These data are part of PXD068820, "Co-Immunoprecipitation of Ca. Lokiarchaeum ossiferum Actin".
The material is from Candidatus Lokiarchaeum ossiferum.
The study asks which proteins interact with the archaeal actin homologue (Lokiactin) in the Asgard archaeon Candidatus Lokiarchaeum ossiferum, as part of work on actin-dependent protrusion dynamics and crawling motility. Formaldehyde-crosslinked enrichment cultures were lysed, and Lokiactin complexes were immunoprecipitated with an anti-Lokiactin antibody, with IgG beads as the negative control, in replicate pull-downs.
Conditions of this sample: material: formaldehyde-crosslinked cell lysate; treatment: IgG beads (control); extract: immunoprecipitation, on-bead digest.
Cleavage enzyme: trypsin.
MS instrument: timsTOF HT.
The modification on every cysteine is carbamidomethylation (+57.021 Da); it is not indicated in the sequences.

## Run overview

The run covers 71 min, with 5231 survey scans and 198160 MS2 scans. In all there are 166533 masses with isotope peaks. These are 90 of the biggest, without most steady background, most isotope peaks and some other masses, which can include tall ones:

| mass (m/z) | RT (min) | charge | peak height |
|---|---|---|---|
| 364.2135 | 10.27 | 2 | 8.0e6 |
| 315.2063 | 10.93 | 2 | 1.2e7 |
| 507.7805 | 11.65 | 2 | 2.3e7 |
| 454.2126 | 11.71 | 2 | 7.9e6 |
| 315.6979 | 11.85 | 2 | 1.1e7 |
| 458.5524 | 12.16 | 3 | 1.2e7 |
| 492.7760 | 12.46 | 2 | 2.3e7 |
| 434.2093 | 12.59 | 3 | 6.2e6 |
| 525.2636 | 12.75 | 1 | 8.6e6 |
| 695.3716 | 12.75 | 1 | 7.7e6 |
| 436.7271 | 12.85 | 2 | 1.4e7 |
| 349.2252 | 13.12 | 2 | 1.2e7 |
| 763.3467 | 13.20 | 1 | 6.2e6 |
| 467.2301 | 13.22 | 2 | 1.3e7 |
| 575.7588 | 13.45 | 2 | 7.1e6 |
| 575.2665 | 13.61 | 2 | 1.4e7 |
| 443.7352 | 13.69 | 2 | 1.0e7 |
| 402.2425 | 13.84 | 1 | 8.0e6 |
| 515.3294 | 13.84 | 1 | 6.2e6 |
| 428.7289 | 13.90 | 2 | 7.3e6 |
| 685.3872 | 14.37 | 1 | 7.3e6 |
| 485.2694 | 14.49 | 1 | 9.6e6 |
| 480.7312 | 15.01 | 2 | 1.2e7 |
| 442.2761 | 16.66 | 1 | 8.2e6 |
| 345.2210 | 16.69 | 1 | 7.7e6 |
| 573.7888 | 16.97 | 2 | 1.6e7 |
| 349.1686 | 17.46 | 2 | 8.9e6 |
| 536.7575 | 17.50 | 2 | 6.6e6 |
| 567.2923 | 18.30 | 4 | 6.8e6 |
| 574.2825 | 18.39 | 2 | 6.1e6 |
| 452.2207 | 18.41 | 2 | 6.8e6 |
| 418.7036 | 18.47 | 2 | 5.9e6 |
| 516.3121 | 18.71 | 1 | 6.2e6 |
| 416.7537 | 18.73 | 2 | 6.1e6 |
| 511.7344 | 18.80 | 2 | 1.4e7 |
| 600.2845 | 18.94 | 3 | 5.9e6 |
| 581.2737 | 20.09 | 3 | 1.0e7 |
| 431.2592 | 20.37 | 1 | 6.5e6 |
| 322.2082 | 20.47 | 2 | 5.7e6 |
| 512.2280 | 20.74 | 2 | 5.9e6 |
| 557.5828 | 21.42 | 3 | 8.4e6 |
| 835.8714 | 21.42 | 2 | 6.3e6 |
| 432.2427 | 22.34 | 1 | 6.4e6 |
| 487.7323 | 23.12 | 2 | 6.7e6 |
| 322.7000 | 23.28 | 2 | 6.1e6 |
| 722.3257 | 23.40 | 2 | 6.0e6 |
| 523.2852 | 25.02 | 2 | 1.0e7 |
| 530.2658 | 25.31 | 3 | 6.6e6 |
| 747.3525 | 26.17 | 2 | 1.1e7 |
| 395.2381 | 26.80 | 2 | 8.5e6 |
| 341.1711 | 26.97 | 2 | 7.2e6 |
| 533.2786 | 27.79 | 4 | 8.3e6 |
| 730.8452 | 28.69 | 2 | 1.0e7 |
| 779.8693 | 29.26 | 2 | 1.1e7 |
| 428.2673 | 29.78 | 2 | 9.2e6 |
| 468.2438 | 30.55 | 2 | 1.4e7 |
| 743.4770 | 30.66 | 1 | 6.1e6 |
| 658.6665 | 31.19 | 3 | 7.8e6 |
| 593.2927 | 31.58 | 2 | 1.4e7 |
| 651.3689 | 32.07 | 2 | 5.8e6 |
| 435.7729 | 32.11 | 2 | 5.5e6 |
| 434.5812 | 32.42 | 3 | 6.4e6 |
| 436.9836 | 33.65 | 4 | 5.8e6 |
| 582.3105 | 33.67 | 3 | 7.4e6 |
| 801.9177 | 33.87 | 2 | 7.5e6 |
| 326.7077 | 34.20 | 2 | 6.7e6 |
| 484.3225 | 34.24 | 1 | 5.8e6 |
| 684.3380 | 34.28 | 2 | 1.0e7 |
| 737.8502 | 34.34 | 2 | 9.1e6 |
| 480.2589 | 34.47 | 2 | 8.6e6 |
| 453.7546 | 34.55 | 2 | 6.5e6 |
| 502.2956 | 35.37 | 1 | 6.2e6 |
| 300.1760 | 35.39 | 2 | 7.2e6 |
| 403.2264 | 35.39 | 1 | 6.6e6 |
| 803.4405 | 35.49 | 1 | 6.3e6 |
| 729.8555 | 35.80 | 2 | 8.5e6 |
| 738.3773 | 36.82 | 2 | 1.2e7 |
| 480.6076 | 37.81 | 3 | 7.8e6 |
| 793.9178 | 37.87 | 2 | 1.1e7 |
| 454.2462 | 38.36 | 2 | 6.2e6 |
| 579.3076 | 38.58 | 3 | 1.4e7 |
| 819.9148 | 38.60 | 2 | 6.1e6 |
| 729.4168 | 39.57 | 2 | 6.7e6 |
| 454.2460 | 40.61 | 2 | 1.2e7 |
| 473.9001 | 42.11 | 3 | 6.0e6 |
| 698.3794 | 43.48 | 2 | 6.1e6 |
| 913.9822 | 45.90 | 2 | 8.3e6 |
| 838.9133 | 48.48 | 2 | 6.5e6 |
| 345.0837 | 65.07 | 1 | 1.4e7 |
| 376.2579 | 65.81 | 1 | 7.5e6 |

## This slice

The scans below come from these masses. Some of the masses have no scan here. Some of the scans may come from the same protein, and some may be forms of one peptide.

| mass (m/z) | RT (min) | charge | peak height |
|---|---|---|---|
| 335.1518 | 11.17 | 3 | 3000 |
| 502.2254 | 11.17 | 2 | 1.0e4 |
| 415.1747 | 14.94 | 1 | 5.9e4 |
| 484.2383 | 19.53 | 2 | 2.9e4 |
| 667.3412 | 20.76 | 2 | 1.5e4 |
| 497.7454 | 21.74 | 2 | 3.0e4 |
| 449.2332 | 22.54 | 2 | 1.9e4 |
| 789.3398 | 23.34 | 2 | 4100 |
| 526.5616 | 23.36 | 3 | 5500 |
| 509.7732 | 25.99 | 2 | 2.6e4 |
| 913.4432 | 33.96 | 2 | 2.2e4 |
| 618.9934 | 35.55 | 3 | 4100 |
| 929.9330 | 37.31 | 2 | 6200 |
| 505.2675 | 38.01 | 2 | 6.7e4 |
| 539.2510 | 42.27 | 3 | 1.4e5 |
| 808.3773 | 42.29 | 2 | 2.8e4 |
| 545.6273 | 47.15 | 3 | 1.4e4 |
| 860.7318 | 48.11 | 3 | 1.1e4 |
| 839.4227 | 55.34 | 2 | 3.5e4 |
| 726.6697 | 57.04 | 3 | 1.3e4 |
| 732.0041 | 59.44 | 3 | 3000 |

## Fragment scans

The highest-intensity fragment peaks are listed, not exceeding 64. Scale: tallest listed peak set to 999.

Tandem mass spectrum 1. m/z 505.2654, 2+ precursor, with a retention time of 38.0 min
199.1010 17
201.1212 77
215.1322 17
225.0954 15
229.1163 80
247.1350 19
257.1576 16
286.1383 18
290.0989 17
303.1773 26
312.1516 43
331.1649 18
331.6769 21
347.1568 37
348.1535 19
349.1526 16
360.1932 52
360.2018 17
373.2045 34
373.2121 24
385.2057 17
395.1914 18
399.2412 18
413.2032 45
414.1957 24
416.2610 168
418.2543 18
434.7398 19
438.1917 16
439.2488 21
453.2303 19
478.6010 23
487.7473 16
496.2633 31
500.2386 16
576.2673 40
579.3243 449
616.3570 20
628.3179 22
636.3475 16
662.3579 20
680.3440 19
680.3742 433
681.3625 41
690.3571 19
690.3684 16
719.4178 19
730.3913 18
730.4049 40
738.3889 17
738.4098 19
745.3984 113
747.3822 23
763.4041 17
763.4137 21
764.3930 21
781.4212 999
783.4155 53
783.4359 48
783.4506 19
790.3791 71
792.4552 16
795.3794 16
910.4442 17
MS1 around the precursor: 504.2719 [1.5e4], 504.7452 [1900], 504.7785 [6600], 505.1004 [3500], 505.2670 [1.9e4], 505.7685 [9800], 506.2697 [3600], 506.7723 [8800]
Ions assigned: 303.18 y2 | 416.26 y3 | 579.32 y4 | 680.37 y5 | 781.42 y6 | 229.12 b2 | 662.36 y5-H2O | 763.41 y6-H2O | 764.39 y6-NH3 | 312.15 b3-H2O | 413.20 b4-H2O | 576.27 b5-H2O | 201.12 a2 | 496.26 parent-H2O++
Suggested sequence: DITTYLQR (99%)
From: Actin, cytoplasmic 2 (NEF87_003313, A0ABY6HUK8)

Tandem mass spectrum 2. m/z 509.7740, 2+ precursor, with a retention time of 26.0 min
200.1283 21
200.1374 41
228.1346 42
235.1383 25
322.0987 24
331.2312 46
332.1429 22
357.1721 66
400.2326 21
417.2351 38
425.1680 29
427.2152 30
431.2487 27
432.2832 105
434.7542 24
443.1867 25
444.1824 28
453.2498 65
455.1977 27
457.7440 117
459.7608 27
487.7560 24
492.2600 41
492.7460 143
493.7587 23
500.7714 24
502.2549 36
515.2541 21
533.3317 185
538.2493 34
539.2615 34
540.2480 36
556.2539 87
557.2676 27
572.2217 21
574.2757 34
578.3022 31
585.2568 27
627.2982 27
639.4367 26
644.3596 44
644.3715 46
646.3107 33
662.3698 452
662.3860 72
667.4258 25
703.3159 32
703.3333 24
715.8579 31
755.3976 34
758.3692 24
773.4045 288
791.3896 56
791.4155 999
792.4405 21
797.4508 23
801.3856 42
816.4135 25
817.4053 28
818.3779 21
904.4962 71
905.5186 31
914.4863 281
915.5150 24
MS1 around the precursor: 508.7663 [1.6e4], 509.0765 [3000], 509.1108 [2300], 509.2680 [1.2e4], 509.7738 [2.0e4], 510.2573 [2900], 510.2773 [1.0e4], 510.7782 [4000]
Ions assigned: 331.23 y3 | 432.28 y4 | 533.33 y5 | 662.37 y6 | 791.42 y7 | 904.50 y8 | 228.13 b2 | 357.17 b3 | 801.39 b7 | 644.36 y6-H2O | 773.40 y7-H2O | 200.14 a2 | 500.77 parent-H2O++ | 332.14 int(ETT)
Suggested sequence: NLEETTLAK (99%)
From: Phospholipase D-like domain-containing protein (NEF87_000212, A0ABY6HNF3)

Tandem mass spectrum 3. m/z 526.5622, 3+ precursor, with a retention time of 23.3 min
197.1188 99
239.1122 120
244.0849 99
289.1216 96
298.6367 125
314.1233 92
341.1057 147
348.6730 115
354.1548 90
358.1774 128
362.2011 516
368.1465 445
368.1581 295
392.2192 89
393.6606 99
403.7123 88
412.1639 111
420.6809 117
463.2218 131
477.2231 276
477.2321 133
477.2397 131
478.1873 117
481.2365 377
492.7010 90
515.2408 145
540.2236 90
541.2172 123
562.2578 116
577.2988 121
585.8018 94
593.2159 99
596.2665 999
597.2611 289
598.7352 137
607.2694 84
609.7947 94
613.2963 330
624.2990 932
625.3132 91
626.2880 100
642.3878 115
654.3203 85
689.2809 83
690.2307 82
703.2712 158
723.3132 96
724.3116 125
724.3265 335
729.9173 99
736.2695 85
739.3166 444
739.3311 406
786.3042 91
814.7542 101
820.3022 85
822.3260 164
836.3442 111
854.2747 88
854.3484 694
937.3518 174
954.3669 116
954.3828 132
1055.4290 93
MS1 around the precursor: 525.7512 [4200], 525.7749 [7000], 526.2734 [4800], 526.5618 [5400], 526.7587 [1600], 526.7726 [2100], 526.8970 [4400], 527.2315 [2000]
Ions assigned: 362.20 y3 | 477.23 y4 | 624.30 y5 | 739.33 y6 | 854.35 y7 | 239.11 b2 | 368.16 b3 | 481.24 b4 | 596.27 b5 | 298.64 b5++ | 724.33 b6 | 954.38 b8 | 607.27 y5-NH3 | 836.34 y7-H2O | 540.22 y9-H2O++ | 597.26 y10-NH3++ | 463.22 b4-H2O | 354.15 b6-NH3++ | 822.33 b7-NH3 | 937.35 b8-NH3
Suggested sequence: THEIDQDDFDSQK (99%)
From: Zinc-ribbon domain-containing protein (NEF87_002746, A0ABY6HSR3)

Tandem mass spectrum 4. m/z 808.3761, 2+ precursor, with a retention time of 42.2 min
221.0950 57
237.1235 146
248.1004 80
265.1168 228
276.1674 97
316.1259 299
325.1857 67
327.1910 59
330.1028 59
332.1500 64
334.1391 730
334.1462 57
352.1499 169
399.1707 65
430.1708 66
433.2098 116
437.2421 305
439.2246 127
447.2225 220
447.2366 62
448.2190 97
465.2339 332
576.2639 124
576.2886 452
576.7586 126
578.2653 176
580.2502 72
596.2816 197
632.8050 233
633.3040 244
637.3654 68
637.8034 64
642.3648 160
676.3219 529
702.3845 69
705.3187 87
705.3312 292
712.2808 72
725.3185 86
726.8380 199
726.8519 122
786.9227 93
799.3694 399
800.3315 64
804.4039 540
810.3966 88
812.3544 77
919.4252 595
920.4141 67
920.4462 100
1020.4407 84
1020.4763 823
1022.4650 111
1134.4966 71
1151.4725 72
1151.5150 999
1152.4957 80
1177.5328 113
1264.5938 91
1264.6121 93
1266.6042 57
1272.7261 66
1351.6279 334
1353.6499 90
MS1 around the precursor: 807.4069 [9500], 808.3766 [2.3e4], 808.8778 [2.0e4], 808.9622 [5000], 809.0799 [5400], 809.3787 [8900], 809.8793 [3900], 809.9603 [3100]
Ions assigned: 276.17 y2 | 439.22 y3 | 576.29 y4 | 705.33 y5 | 804.40 y6 | 919.43 y7 | 1020.48 y8 | 1151.52 y9 | 576.26 y9++ | 1264.59 y10 | 632.81 y10++ | 1351.63 y11 | 676.32 y11++ | 726.84 y12++ | 265.12 b2 | 352.15 b3 | 465.23 b4 | 596.28 b5 | 812.35 b7 | 1177.53 b10 | 1134.50 y9-NH3 | 334.14 b3-H2O | 447.22 b4-H2O | 578.27 b5-H2O | 1022.47 b9-H2O | 580.25 b10-H2O++ | 237.12 a2 | 437.24 a4 | 799.37 parent-H2O++ | 430.17 int(EHY) | 433.21 int(TSIM) | 633.30 y10++ isotope
Suggested sequence: YTSIMTDVEHYTR (99%)
From: Actin, cytoplasmic 2 (NEF87_003313, A0ABY6HUK8)

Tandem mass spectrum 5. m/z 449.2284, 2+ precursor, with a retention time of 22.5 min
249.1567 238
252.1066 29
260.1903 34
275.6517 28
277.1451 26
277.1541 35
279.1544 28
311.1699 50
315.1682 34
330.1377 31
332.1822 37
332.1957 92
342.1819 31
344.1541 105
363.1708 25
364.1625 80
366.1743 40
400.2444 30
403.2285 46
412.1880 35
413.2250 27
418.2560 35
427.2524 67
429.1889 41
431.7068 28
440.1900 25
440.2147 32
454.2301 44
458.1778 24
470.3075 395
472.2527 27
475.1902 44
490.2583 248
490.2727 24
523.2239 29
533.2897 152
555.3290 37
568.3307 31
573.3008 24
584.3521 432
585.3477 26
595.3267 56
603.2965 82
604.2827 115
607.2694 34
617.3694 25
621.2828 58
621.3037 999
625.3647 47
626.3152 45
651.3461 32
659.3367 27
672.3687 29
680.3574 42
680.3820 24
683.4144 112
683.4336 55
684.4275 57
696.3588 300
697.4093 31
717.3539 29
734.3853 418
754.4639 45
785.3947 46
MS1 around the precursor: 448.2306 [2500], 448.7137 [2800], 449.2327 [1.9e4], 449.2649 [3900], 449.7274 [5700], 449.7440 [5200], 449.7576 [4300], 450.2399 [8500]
Ions assigned: 332.20 y3 | 403.23 y4 | 490.26 y5 | 621.30 y6 | 734.39 y7 | 277.15 b2 | 315.17 y3-NH3 | 472.25 y5-H2O | 603.30 y6-H2O | 604.28 y6-NH3 | 717.35 y7-NH3 | 249.16 a2 | 440.21 parent-H2O++ | 344.15 int(SAGQ)
Suggested sequence: YLMSAGQK (99%)
From: Phospholipase D-like domain-containing protein (NEF87_000212, A0ABY6HNF3)

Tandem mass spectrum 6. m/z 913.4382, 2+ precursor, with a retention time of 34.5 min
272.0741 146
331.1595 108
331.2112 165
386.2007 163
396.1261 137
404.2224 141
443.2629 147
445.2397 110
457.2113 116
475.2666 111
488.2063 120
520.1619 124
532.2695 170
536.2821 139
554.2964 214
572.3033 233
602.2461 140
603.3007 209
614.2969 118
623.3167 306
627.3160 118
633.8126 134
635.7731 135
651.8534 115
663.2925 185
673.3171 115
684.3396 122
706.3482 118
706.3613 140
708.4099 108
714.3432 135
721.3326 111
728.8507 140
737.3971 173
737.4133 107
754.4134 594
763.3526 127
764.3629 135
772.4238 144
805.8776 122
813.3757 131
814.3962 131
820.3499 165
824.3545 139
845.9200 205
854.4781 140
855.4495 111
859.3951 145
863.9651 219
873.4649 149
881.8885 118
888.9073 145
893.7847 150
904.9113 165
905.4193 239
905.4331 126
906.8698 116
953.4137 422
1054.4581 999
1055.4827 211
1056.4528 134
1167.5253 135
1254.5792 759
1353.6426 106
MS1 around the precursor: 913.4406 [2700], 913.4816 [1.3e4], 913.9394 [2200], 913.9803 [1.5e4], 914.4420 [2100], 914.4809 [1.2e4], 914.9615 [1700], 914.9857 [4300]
Ions assigned: no assignments
Suggested sequence: none found

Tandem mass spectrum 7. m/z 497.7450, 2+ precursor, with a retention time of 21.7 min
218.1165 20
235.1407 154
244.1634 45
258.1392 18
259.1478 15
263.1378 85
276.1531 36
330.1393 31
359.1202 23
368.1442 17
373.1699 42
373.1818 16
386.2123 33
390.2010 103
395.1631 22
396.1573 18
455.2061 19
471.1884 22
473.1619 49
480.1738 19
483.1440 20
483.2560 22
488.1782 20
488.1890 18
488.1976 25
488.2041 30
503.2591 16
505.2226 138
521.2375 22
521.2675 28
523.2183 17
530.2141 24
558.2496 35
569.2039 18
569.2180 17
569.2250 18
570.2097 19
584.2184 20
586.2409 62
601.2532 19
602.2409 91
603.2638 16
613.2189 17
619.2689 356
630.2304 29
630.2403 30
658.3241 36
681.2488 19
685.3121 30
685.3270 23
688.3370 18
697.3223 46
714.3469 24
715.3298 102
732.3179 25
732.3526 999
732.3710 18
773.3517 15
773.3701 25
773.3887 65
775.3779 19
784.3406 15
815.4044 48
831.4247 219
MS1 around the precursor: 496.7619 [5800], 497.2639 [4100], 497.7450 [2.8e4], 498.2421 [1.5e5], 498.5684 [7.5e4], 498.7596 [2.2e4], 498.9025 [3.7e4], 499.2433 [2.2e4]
Ions assigned: 276.15 y2 | 390.20 y3 | 505.22 y4 | 619.27 y5 | 732.35 y6 | 831.42 y7 | 263.14 b2 | 373.17 y3-NH3 | 488.20 y4-NH3 | 601.25 y5-H2O | 602.24 y5-NH3 | 714.35 y6-H2O | 715.33 y6-NH3 | 235.14 a2 | 359.12 int(DNE) | 473.16 int(NDNE)
Suggested sequence: YVLNDNEK (99%)
From: Phospholipase D-like domain-containing protein (NEF87_000212, A0ABY6HNF3)

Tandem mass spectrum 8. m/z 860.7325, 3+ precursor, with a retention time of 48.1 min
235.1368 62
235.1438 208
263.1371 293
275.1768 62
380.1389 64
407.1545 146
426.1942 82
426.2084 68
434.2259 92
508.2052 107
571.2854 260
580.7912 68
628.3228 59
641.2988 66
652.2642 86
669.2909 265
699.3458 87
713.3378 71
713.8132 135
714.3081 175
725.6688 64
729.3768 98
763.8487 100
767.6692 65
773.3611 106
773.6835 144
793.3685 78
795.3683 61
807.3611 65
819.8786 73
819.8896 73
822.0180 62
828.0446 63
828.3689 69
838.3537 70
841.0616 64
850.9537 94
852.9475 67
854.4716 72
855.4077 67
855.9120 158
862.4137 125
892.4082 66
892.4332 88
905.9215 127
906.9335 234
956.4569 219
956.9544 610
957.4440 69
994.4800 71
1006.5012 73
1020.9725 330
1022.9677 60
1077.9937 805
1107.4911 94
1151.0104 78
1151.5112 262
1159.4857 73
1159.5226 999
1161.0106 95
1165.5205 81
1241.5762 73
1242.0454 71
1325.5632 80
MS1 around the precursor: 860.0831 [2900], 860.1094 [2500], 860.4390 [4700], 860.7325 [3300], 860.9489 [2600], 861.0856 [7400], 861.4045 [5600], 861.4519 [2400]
Ions assigned: 434.23 y4 | 571.29 y5 | 699.35 y6 | 862.41 y7 | 1107.49 y9 | 1325.56 y11 | 713.81 y12++ | 819.89 y14++ | 855.41 y15++ | 905.92 y16++ | 956.46 y17++ | 1020.97 y18++ | 1077.99 y19++ | 1159.52 y20++ | 263.14 b2 | 426.21 b3 | 669.29 b5 | 1151.01 y20-NH3++ | 652.26 b5-NH3 | 235.14 a2 | 641.30 a5 | 407.15 int(YNE) | 508.21 int(YNET)
Suggested sequence: VYYNETTALVTSMNMYQHSAEK (99%)
From: Phospholipase D-like domain-containing protein (NEF87_000212, A0ABY6HNF3)

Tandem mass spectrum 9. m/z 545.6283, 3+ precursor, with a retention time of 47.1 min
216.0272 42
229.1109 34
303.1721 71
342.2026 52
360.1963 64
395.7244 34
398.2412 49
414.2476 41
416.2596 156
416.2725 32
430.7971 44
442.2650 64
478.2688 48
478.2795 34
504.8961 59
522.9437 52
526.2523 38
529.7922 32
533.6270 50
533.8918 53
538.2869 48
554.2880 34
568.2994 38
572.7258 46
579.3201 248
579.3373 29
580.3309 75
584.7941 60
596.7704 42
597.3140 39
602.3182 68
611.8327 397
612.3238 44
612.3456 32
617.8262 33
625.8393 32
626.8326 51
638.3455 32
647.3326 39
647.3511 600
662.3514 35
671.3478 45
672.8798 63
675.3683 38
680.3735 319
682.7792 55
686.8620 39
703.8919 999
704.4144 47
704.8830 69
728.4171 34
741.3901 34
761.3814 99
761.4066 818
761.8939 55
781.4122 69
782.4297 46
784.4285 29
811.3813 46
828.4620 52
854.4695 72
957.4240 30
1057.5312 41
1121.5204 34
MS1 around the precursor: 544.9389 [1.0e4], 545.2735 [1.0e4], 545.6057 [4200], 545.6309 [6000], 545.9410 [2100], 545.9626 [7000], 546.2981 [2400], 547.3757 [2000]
Relative to scan 1, the neutral mass is about 625.35 Da heavier. Shared peaks include that scan's y2, y3, y4, y5 and y6. Moved by the same mass: scan 1's b2 to 854.47 (b8 here).
Ions assigned: 303.17 y2 | 416.26 y3 | 579.32 y4 | 680.37 y5 | 781.41 y6 | 611.83 y10++ | 647.35 y11++ | 703.89 y12++ | 761.41 y13++ | 342.20 b3 | 741.39 b7 | 854.47 b8 | 478.27 b9++ | 638.35 y11-H2O++
Suggested sequence: LDLAGRDITTYLQR (99%)
From: Actin, cytoplasmic 2 (NEF87_003313, A0ABY6HUK8)

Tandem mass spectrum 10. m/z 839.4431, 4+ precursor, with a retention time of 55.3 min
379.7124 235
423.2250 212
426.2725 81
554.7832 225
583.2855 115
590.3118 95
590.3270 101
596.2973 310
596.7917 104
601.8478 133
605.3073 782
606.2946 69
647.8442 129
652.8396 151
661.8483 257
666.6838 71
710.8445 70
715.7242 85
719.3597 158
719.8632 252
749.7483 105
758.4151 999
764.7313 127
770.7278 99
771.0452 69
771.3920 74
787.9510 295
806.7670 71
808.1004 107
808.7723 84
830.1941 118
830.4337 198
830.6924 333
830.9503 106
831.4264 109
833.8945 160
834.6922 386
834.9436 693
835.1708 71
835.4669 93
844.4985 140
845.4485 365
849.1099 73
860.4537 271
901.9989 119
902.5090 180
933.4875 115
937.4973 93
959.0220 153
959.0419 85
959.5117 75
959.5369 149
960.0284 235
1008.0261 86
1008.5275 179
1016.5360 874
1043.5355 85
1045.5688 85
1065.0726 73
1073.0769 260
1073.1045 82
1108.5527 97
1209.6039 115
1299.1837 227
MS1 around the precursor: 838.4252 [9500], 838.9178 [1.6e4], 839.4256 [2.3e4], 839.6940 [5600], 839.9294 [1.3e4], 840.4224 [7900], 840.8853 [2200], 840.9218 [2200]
Ions assigned: no assignments
Suggested sequence: none found

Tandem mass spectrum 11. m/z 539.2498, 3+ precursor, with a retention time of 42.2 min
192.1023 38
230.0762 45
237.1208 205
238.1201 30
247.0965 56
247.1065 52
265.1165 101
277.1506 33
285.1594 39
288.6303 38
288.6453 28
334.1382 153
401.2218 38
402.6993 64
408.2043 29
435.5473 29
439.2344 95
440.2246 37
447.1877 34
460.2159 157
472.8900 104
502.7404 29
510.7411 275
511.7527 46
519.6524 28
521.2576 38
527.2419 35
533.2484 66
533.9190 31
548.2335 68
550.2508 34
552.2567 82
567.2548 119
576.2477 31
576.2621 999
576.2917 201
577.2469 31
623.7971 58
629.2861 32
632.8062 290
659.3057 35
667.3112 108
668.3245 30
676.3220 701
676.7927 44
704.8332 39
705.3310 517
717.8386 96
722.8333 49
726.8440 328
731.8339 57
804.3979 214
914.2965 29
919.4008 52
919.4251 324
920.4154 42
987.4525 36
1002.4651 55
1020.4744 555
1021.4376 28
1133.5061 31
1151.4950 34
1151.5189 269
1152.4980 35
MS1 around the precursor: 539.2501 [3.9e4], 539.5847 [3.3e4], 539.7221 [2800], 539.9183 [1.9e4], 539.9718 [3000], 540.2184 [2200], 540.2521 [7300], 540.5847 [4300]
The same neutral mass as scan 4, in a different charge state and at about the same time. Shared peaks include that scan's y6, y7, y8, y9, y9++, y10++, y11++ and y12++.
Ions assigned: 439.23 y3 | 576.29 y4 | 288.65 y4++ | 705.33 y5 | 804.40 y6 | 402.70 y6++ | 919.43 y7 | 460.22 y7++ | 1020.47 y8 | 510.74 y8++ | 1151.52 y9 | 576.26 y9++ | 632.81 y10++ | 676.32 y11++ | 726.84 y12++ | 265.12 b2 | 1002.47 y8-H2O | 1133.51 y9-H2O | 567.25 y9-H2O++ | 623.80 y10-H2O++ | 667.31 y11-H2O++ | 717.84 y12-H2O++ | 247.11 b2-H2O | 334.14 b3-H2O | 237.12 a2 | 533.25 parent-H2O+++ | 447.19 int(MTDV)
Suggested sequence: YTSIMTDVEHYTR (99%)
From: Actin, cytoplasmic 2 (NEF87_003313, A0ABY6HUK8)

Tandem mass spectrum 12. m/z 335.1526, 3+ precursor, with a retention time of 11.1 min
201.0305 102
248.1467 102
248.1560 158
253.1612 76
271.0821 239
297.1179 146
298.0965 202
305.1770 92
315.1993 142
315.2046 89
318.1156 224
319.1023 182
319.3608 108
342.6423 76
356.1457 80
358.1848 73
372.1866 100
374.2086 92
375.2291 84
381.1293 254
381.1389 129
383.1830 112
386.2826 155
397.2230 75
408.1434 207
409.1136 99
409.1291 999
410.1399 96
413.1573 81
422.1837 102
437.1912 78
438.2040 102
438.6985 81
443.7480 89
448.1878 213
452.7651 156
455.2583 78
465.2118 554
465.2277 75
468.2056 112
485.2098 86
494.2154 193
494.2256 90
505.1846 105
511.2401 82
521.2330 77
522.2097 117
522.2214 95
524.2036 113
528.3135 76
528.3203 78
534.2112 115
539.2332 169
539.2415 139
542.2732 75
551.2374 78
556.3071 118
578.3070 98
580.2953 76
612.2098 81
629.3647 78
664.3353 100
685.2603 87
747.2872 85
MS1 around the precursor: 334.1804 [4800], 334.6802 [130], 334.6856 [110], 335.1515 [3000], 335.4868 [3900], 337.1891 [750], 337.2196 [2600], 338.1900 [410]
Ions assigned: 248.16 y2 | 305.18 y3 | 465.21 y4 | 578.31 y5 | 358.18 y6++ | 438.20 y7++ | 539.24 b4 | 448.19 y4-NH3 | 271.08 b2-H2O | 408.14 b3-H2O | 409.13 b3-NH3 | 521.23 b4-H2O | 522.21 b4-NH3 | 468.21 int(HICG)
Suggested sequence: QCHICGTK (99%)
From: Phospholipase D-like domain-containing protein (NEF87_000212, A0ABY6HNF3)

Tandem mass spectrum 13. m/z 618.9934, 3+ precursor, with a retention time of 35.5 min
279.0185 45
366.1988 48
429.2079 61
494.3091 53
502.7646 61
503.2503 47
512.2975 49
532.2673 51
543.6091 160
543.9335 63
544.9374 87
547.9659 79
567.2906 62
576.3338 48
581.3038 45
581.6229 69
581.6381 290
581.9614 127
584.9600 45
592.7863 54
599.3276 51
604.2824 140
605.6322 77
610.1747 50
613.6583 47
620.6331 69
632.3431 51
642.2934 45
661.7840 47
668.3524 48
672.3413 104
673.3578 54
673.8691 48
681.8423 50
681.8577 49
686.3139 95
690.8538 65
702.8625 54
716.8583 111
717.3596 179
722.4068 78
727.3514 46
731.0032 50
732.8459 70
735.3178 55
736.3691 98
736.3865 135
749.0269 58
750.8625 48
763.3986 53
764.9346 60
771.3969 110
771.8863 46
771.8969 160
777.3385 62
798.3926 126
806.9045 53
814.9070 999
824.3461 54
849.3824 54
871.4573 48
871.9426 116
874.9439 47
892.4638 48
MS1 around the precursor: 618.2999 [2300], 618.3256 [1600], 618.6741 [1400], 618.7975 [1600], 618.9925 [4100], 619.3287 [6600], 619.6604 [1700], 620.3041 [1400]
Ions assigned: 722.41 y6 | 532.27 y9++ | 771.40 y13++ | 814.91 y14++ | 871.46 y15++ | 502.76 b9++ | 567.29 b10++ | 716.86 b13++ | 798.39 b14++ | 727.35 y12-NH3++ | 672.34 b12-H2O++ | 717.36 b13++ isotope | 771.90 y13++ isotope
Suggested sequence: ILSAHRNPDELDAYIK (99%)
From: N5-carboxyaminoimidazole ribonucleotide mutase (purE, A0ABY6HVJ9)

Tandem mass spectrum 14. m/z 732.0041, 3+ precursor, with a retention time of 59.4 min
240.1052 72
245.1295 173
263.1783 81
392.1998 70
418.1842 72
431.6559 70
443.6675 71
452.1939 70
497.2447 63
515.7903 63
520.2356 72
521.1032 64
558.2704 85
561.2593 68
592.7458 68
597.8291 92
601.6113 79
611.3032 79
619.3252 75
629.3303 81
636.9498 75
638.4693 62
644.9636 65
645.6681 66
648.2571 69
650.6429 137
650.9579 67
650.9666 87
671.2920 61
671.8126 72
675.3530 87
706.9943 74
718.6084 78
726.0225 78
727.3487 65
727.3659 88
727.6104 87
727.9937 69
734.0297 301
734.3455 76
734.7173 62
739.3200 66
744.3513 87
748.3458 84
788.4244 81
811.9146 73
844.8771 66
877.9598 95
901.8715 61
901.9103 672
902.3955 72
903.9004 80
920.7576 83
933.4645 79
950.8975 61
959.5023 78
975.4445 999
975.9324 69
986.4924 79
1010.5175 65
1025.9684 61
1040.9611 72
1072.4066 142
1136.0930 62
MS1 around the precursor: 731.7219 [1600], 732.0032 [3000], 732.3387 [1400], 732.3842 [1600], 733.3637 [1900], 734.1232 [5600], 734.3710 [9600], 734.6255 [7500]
Ions assigned: 592.75 y9++ | 739.32 y12++ | 901.91 y15++ | 601.61 y15+++ | 975.44 y16++ | 1040.96 y17++ | 245.13 b2 | 392.20 b3 | 1010.52 b9 | 844.88 y14-NH3++
Suggested sequence: LMFPVEHGVIEDW(diox)MAMEK (15%); else LMFPVEHGVIEDWM(diox)AMEK (10%); else LMFPVEHGVIEDWMAM(diox)EK (5%)
From: Actin, cytoplasmic 2 (NEF87_003313, A0ABY6HUK8), if the peptide is right

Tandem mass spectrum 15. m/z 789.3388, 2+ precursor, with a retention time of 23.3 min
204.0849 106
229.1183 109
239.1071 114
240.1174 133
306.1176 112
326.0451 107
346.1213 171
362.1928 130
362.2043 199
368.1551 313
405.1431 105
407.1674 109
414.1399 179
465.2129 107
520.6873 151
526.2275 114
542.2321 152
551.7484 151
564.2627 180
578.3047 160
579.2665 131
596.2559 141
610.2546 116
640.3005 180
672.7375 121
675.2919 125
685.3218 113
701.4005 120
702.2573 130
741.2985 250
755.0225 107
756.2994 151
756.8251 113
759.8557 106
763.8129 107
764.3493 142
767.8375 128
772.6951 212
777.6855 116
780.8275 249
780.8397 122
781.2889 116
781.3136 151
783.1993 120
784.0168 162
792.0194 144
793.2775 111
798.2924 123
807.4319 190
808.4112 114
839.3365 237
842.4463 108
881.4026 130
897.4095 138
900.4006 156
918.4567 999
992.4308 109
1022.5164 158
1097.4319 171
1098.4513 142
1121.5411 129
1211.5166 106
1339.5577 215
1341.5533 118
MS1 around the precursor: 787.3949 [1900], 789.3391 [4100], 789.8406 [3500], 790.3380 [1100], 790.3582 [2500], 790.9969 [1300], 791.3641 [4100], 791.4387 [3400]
Same neutral mass as scan 3, at another charge and at about the same time. Recurring here: that scan's b3, b5 and y3.
Ions assigned: 362.20 y3 | 1097.43 y9 | 1339.56 y11 | 368.16 b3 | 596.26 b5 | 839.34 b7 | 542.23 b9-H2O++ | 780.83 parent-NH3++
Suggested sequence: THEIDQDDFDSQK (99%)
From: Zinc-ribbon domain-containing protein (NEF87_002746, A0ABY6HSR3)

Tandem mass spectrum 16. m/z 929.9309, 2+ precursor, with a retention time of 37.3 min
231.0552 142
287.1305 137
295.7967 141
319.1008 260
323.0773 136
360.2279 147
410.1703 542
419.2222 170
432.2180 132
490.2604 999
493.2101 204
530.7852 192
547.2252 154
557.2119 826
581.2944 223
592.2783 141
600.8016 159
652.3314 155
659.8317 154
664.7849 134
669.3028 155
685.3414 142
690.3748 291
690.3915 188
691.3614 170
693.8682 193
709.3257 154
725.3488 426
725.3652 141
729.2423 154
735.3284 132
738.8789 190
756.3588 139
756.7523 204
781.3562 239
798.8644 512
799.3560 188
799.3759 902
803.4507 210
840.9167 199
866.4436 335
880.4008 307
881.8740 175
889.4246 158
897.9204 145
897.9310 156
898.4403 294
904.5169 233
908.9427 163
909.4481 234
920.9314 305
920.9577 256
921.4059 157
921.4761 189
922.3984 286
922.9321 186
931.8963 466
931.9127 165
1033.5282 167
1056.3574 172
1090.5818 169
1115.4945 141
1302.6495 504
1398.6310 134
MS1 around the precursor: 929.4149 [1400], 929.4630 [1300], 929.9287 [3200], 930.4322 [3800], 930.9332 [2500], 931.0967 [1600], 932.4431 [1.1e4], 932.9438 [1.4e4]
Ions assigned: 490.26 y4 | 690.37 y6 | 803.45 y7 | 904.52 y8 | 1090.58 y10 | 1302.65 y12 | 725.35 y13++ | 798.86 y14++ | 880.40 y15++ | 410.17 b3 | 557.21 b4 | 287.13 y2-NH3 | 493.21 b4-CH4SO | 897.93 parent-CH4SO++ | 920.93 parent-H2O++ | 921.41 parent-NH3++ | 898.44 parent-CH4SO++ isotope
Suggested sequence: VYM(ox)M(ox)PDGETITVSVER (99%)
From: Actin, cytoplasmic 2 (NEF87_003313, A0ABY6HUK8)

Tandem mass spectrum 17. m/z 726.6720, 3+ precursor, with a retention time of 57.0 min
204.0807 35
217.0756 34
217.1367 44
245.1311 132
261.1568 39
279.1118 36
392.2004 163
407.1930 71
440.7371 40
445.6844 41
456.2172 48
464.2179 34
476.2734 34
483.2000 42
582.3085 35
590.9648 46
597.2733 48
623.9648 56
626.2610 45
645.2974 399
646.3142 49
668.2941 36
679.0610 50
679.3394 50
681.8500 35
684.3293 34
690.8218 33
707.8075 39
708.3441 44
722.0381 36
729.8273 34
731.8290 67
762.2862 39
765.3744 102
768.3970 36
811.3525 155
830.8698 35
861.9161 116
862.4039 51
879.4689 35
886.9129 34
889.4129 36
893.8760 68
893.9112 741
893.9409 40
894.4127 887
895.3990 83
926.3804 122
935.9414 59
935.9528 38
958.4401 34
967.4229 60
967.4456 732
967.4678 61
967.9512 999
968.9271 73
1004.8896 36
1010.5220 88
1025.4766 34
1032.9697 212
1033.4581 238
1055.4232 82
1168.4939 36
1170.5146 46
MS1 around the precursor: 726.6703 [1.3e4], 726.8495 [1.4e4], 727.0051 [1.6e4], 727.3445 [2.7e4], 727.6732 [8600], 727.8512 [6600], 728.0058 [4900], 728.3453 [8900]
Ions assigned: 407.19 y3 | 811.35 y6 | 926.38 y7 | 1055.42 y8 | 1168.49 y9 | 893.91 y15++ | 967.45 y16++ | 645.30 y16+++ | 1032.97 y17++ | 245.13 b2 | 392.20 b3 | 456.22 b8++ | 1010.52 b9 | 684.33 b12++ | 861.92 y15-CH4SO++ | 958.44 y16-H2O++ | 217.14 a2 | 894.41 y15++ isotope | 967.95 y16++ isotope
Suggested sequence: LMFPVEHGVIEDWM(ox)AMEK (90%); else LMFPVEHGVIEDWMAM(ox)EK (10%)
From: Actin, cytoplasmic 2 (NEF87_003313, A0ABY6HUK8)

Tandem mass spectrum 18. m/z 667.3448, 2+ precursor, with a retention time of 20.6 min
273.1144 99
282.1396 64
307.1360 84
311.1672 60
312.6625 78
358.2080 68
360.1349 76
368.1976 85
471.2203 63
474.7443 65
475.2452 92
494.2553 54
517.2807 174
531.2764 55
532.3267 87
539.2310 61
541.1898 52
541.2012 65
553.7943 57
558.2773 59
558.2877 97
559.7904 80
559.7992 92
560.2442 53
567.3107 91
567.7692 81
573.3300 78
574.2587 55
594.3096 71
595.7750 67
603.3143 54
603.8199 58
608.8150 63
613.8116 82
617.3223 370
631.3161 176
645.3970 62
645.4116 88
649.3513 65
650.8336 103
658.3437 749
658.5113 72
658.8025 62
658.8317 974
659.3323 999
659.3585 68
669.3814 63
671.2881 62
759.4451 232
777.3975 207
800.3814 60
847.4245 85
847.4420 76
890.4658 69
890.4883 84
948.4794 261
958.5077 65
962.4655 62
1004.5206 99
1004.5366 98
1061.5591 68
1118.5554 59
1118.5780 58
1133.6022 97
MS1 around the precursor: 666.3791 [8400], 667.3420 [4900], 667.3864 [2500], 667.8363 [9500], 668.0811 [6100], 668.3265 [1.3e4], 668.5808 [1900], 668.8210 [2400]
Ions assigned: 517.28 y4 | 847.44 y7 | 948.48 y8 | 474.74 y8++ | 1061.56 y9 | 531.28 y9++ | 1118.58 y10 | 559.80 y10++ | 603.31 y11++ | 273.11 b3 | 594.31 y11-H2O++ | 368.20 b4-H2O | 671.29 b7-H2O | 800.38 b8-NH3 | 658.34 parent-H2O++ | 658.83 parent-NH3++ | 603.82 y11++ isotope | 659.33 parent-NH3++ isotope
Suggested sequence: QSGITDSKPLCK (99%)
From: Phospholipase D-like domain-containing protein (NEF87_000212, A0ABY6HNF3)

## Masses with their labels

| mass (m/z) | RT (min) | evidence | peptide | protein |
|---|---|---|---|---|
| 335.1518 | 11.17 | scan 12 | QCHICGTK | Phospholipase D-like domain-containing protein (A0ABY6HNF3) |
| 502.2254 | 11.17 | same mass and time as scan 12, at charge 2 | QCHICGTK | Phospholipase D-like domain-containing protein (A0ABY6HNF3) |
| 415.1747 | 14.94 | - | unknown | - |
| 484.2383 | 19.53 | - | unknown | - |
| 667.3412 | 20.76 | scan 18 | QSGITDSKPLCK | Phospholipase D-like domain-containing protein (A0ABY6HNF3) |
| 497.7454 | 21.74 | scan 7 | YVLNDNEK | Phospholipase D-like domain-containing protein (A0ABY6HNF3) |
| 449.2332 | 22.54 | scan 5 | YLMSAGQK | Phospholipase D-like domain-containing protein (A0ABY6HNF3) |
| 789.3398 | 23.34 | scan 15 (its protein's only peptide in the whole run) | THEIDQDDFDSQK | Zinc-ribbon domain-containing protein (A0ABY6HSR3) (rests on one peptide) |
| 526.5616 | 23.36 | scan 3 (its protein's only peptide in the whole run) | THEIDQDDFDSQK | Zinc-ribbon domain-containing protein (A0ABY6HSR3) (rests on one peptide) |
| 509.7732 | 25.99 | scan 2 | NLEETTLAK | Phospholipase D-like domain-containing protein (A0ABY6HNF3) |
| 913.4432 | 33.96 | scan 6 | unknown | - |
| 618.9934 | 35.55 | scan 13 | ILSAHRNPDELDAYIK | purE |
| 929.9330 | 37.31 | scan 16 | VYM(ox)M(ox)PDGETITVSVER | Actin, cytoplasmic 2 (A0ABY6HUK8) |
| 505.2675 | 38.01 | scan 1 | DITTYLQR | Actin, cytoplasmic 2 (A0ABY6HUK8) |
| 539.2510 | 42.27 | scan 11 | YTSIMTDVEHYTR | Actin, cytoplasmic 2 (A0ABY6HUK8) |
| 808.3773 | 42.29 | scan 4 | YTSIMTDVEHYTR | Actin, cytoplasmic 2 (A0ABY6HUK8) |
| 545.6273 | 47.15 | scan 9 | LDLAGRDITTYLQR | Actin, cytoplasmic 2 (A0ABY6HUK8) |
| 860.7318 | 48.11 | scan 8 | VYYNETTALVTSMNMYQHSAEK | Phospholipase D-like domain-containing protein (A0ABY6HNF3) |
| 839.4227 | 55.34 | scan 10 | unknown | - |
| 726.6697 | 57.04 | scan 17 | LMFPVEHGVIEDWM(ox)AMEK (site uncertain) | Actin, cytoplasmic 2 (A0ABY6HUK8) |
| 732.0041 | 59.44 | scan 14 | LMFPVEHGVIEDW(diox)MAMEK (only a guess) | Actin, cytoplasmic 2 (A0ABY6HUK8), if the peptide is right |

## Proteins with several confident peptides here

- Scans 1, 4, 9, 11, 16 and 17: 5 peptides of Actin, cytoplasmic 2 (NEF87_003313, A0ABY6HUK8). These scans cover residues 41-53, 70-87, 181-194 and 242-257 of its 377 residues. Scan 14 may belong here too.
- Scans 2, 5, 7, 8, 12 and 18: 6 peptides of Phospholipase D-like domain-containing protein (NEF87_000212, A0ABY6HNF3). These scans cover residues 47-54, 96-117, 140-147, 155-163 and 276-295 of its 301 residues.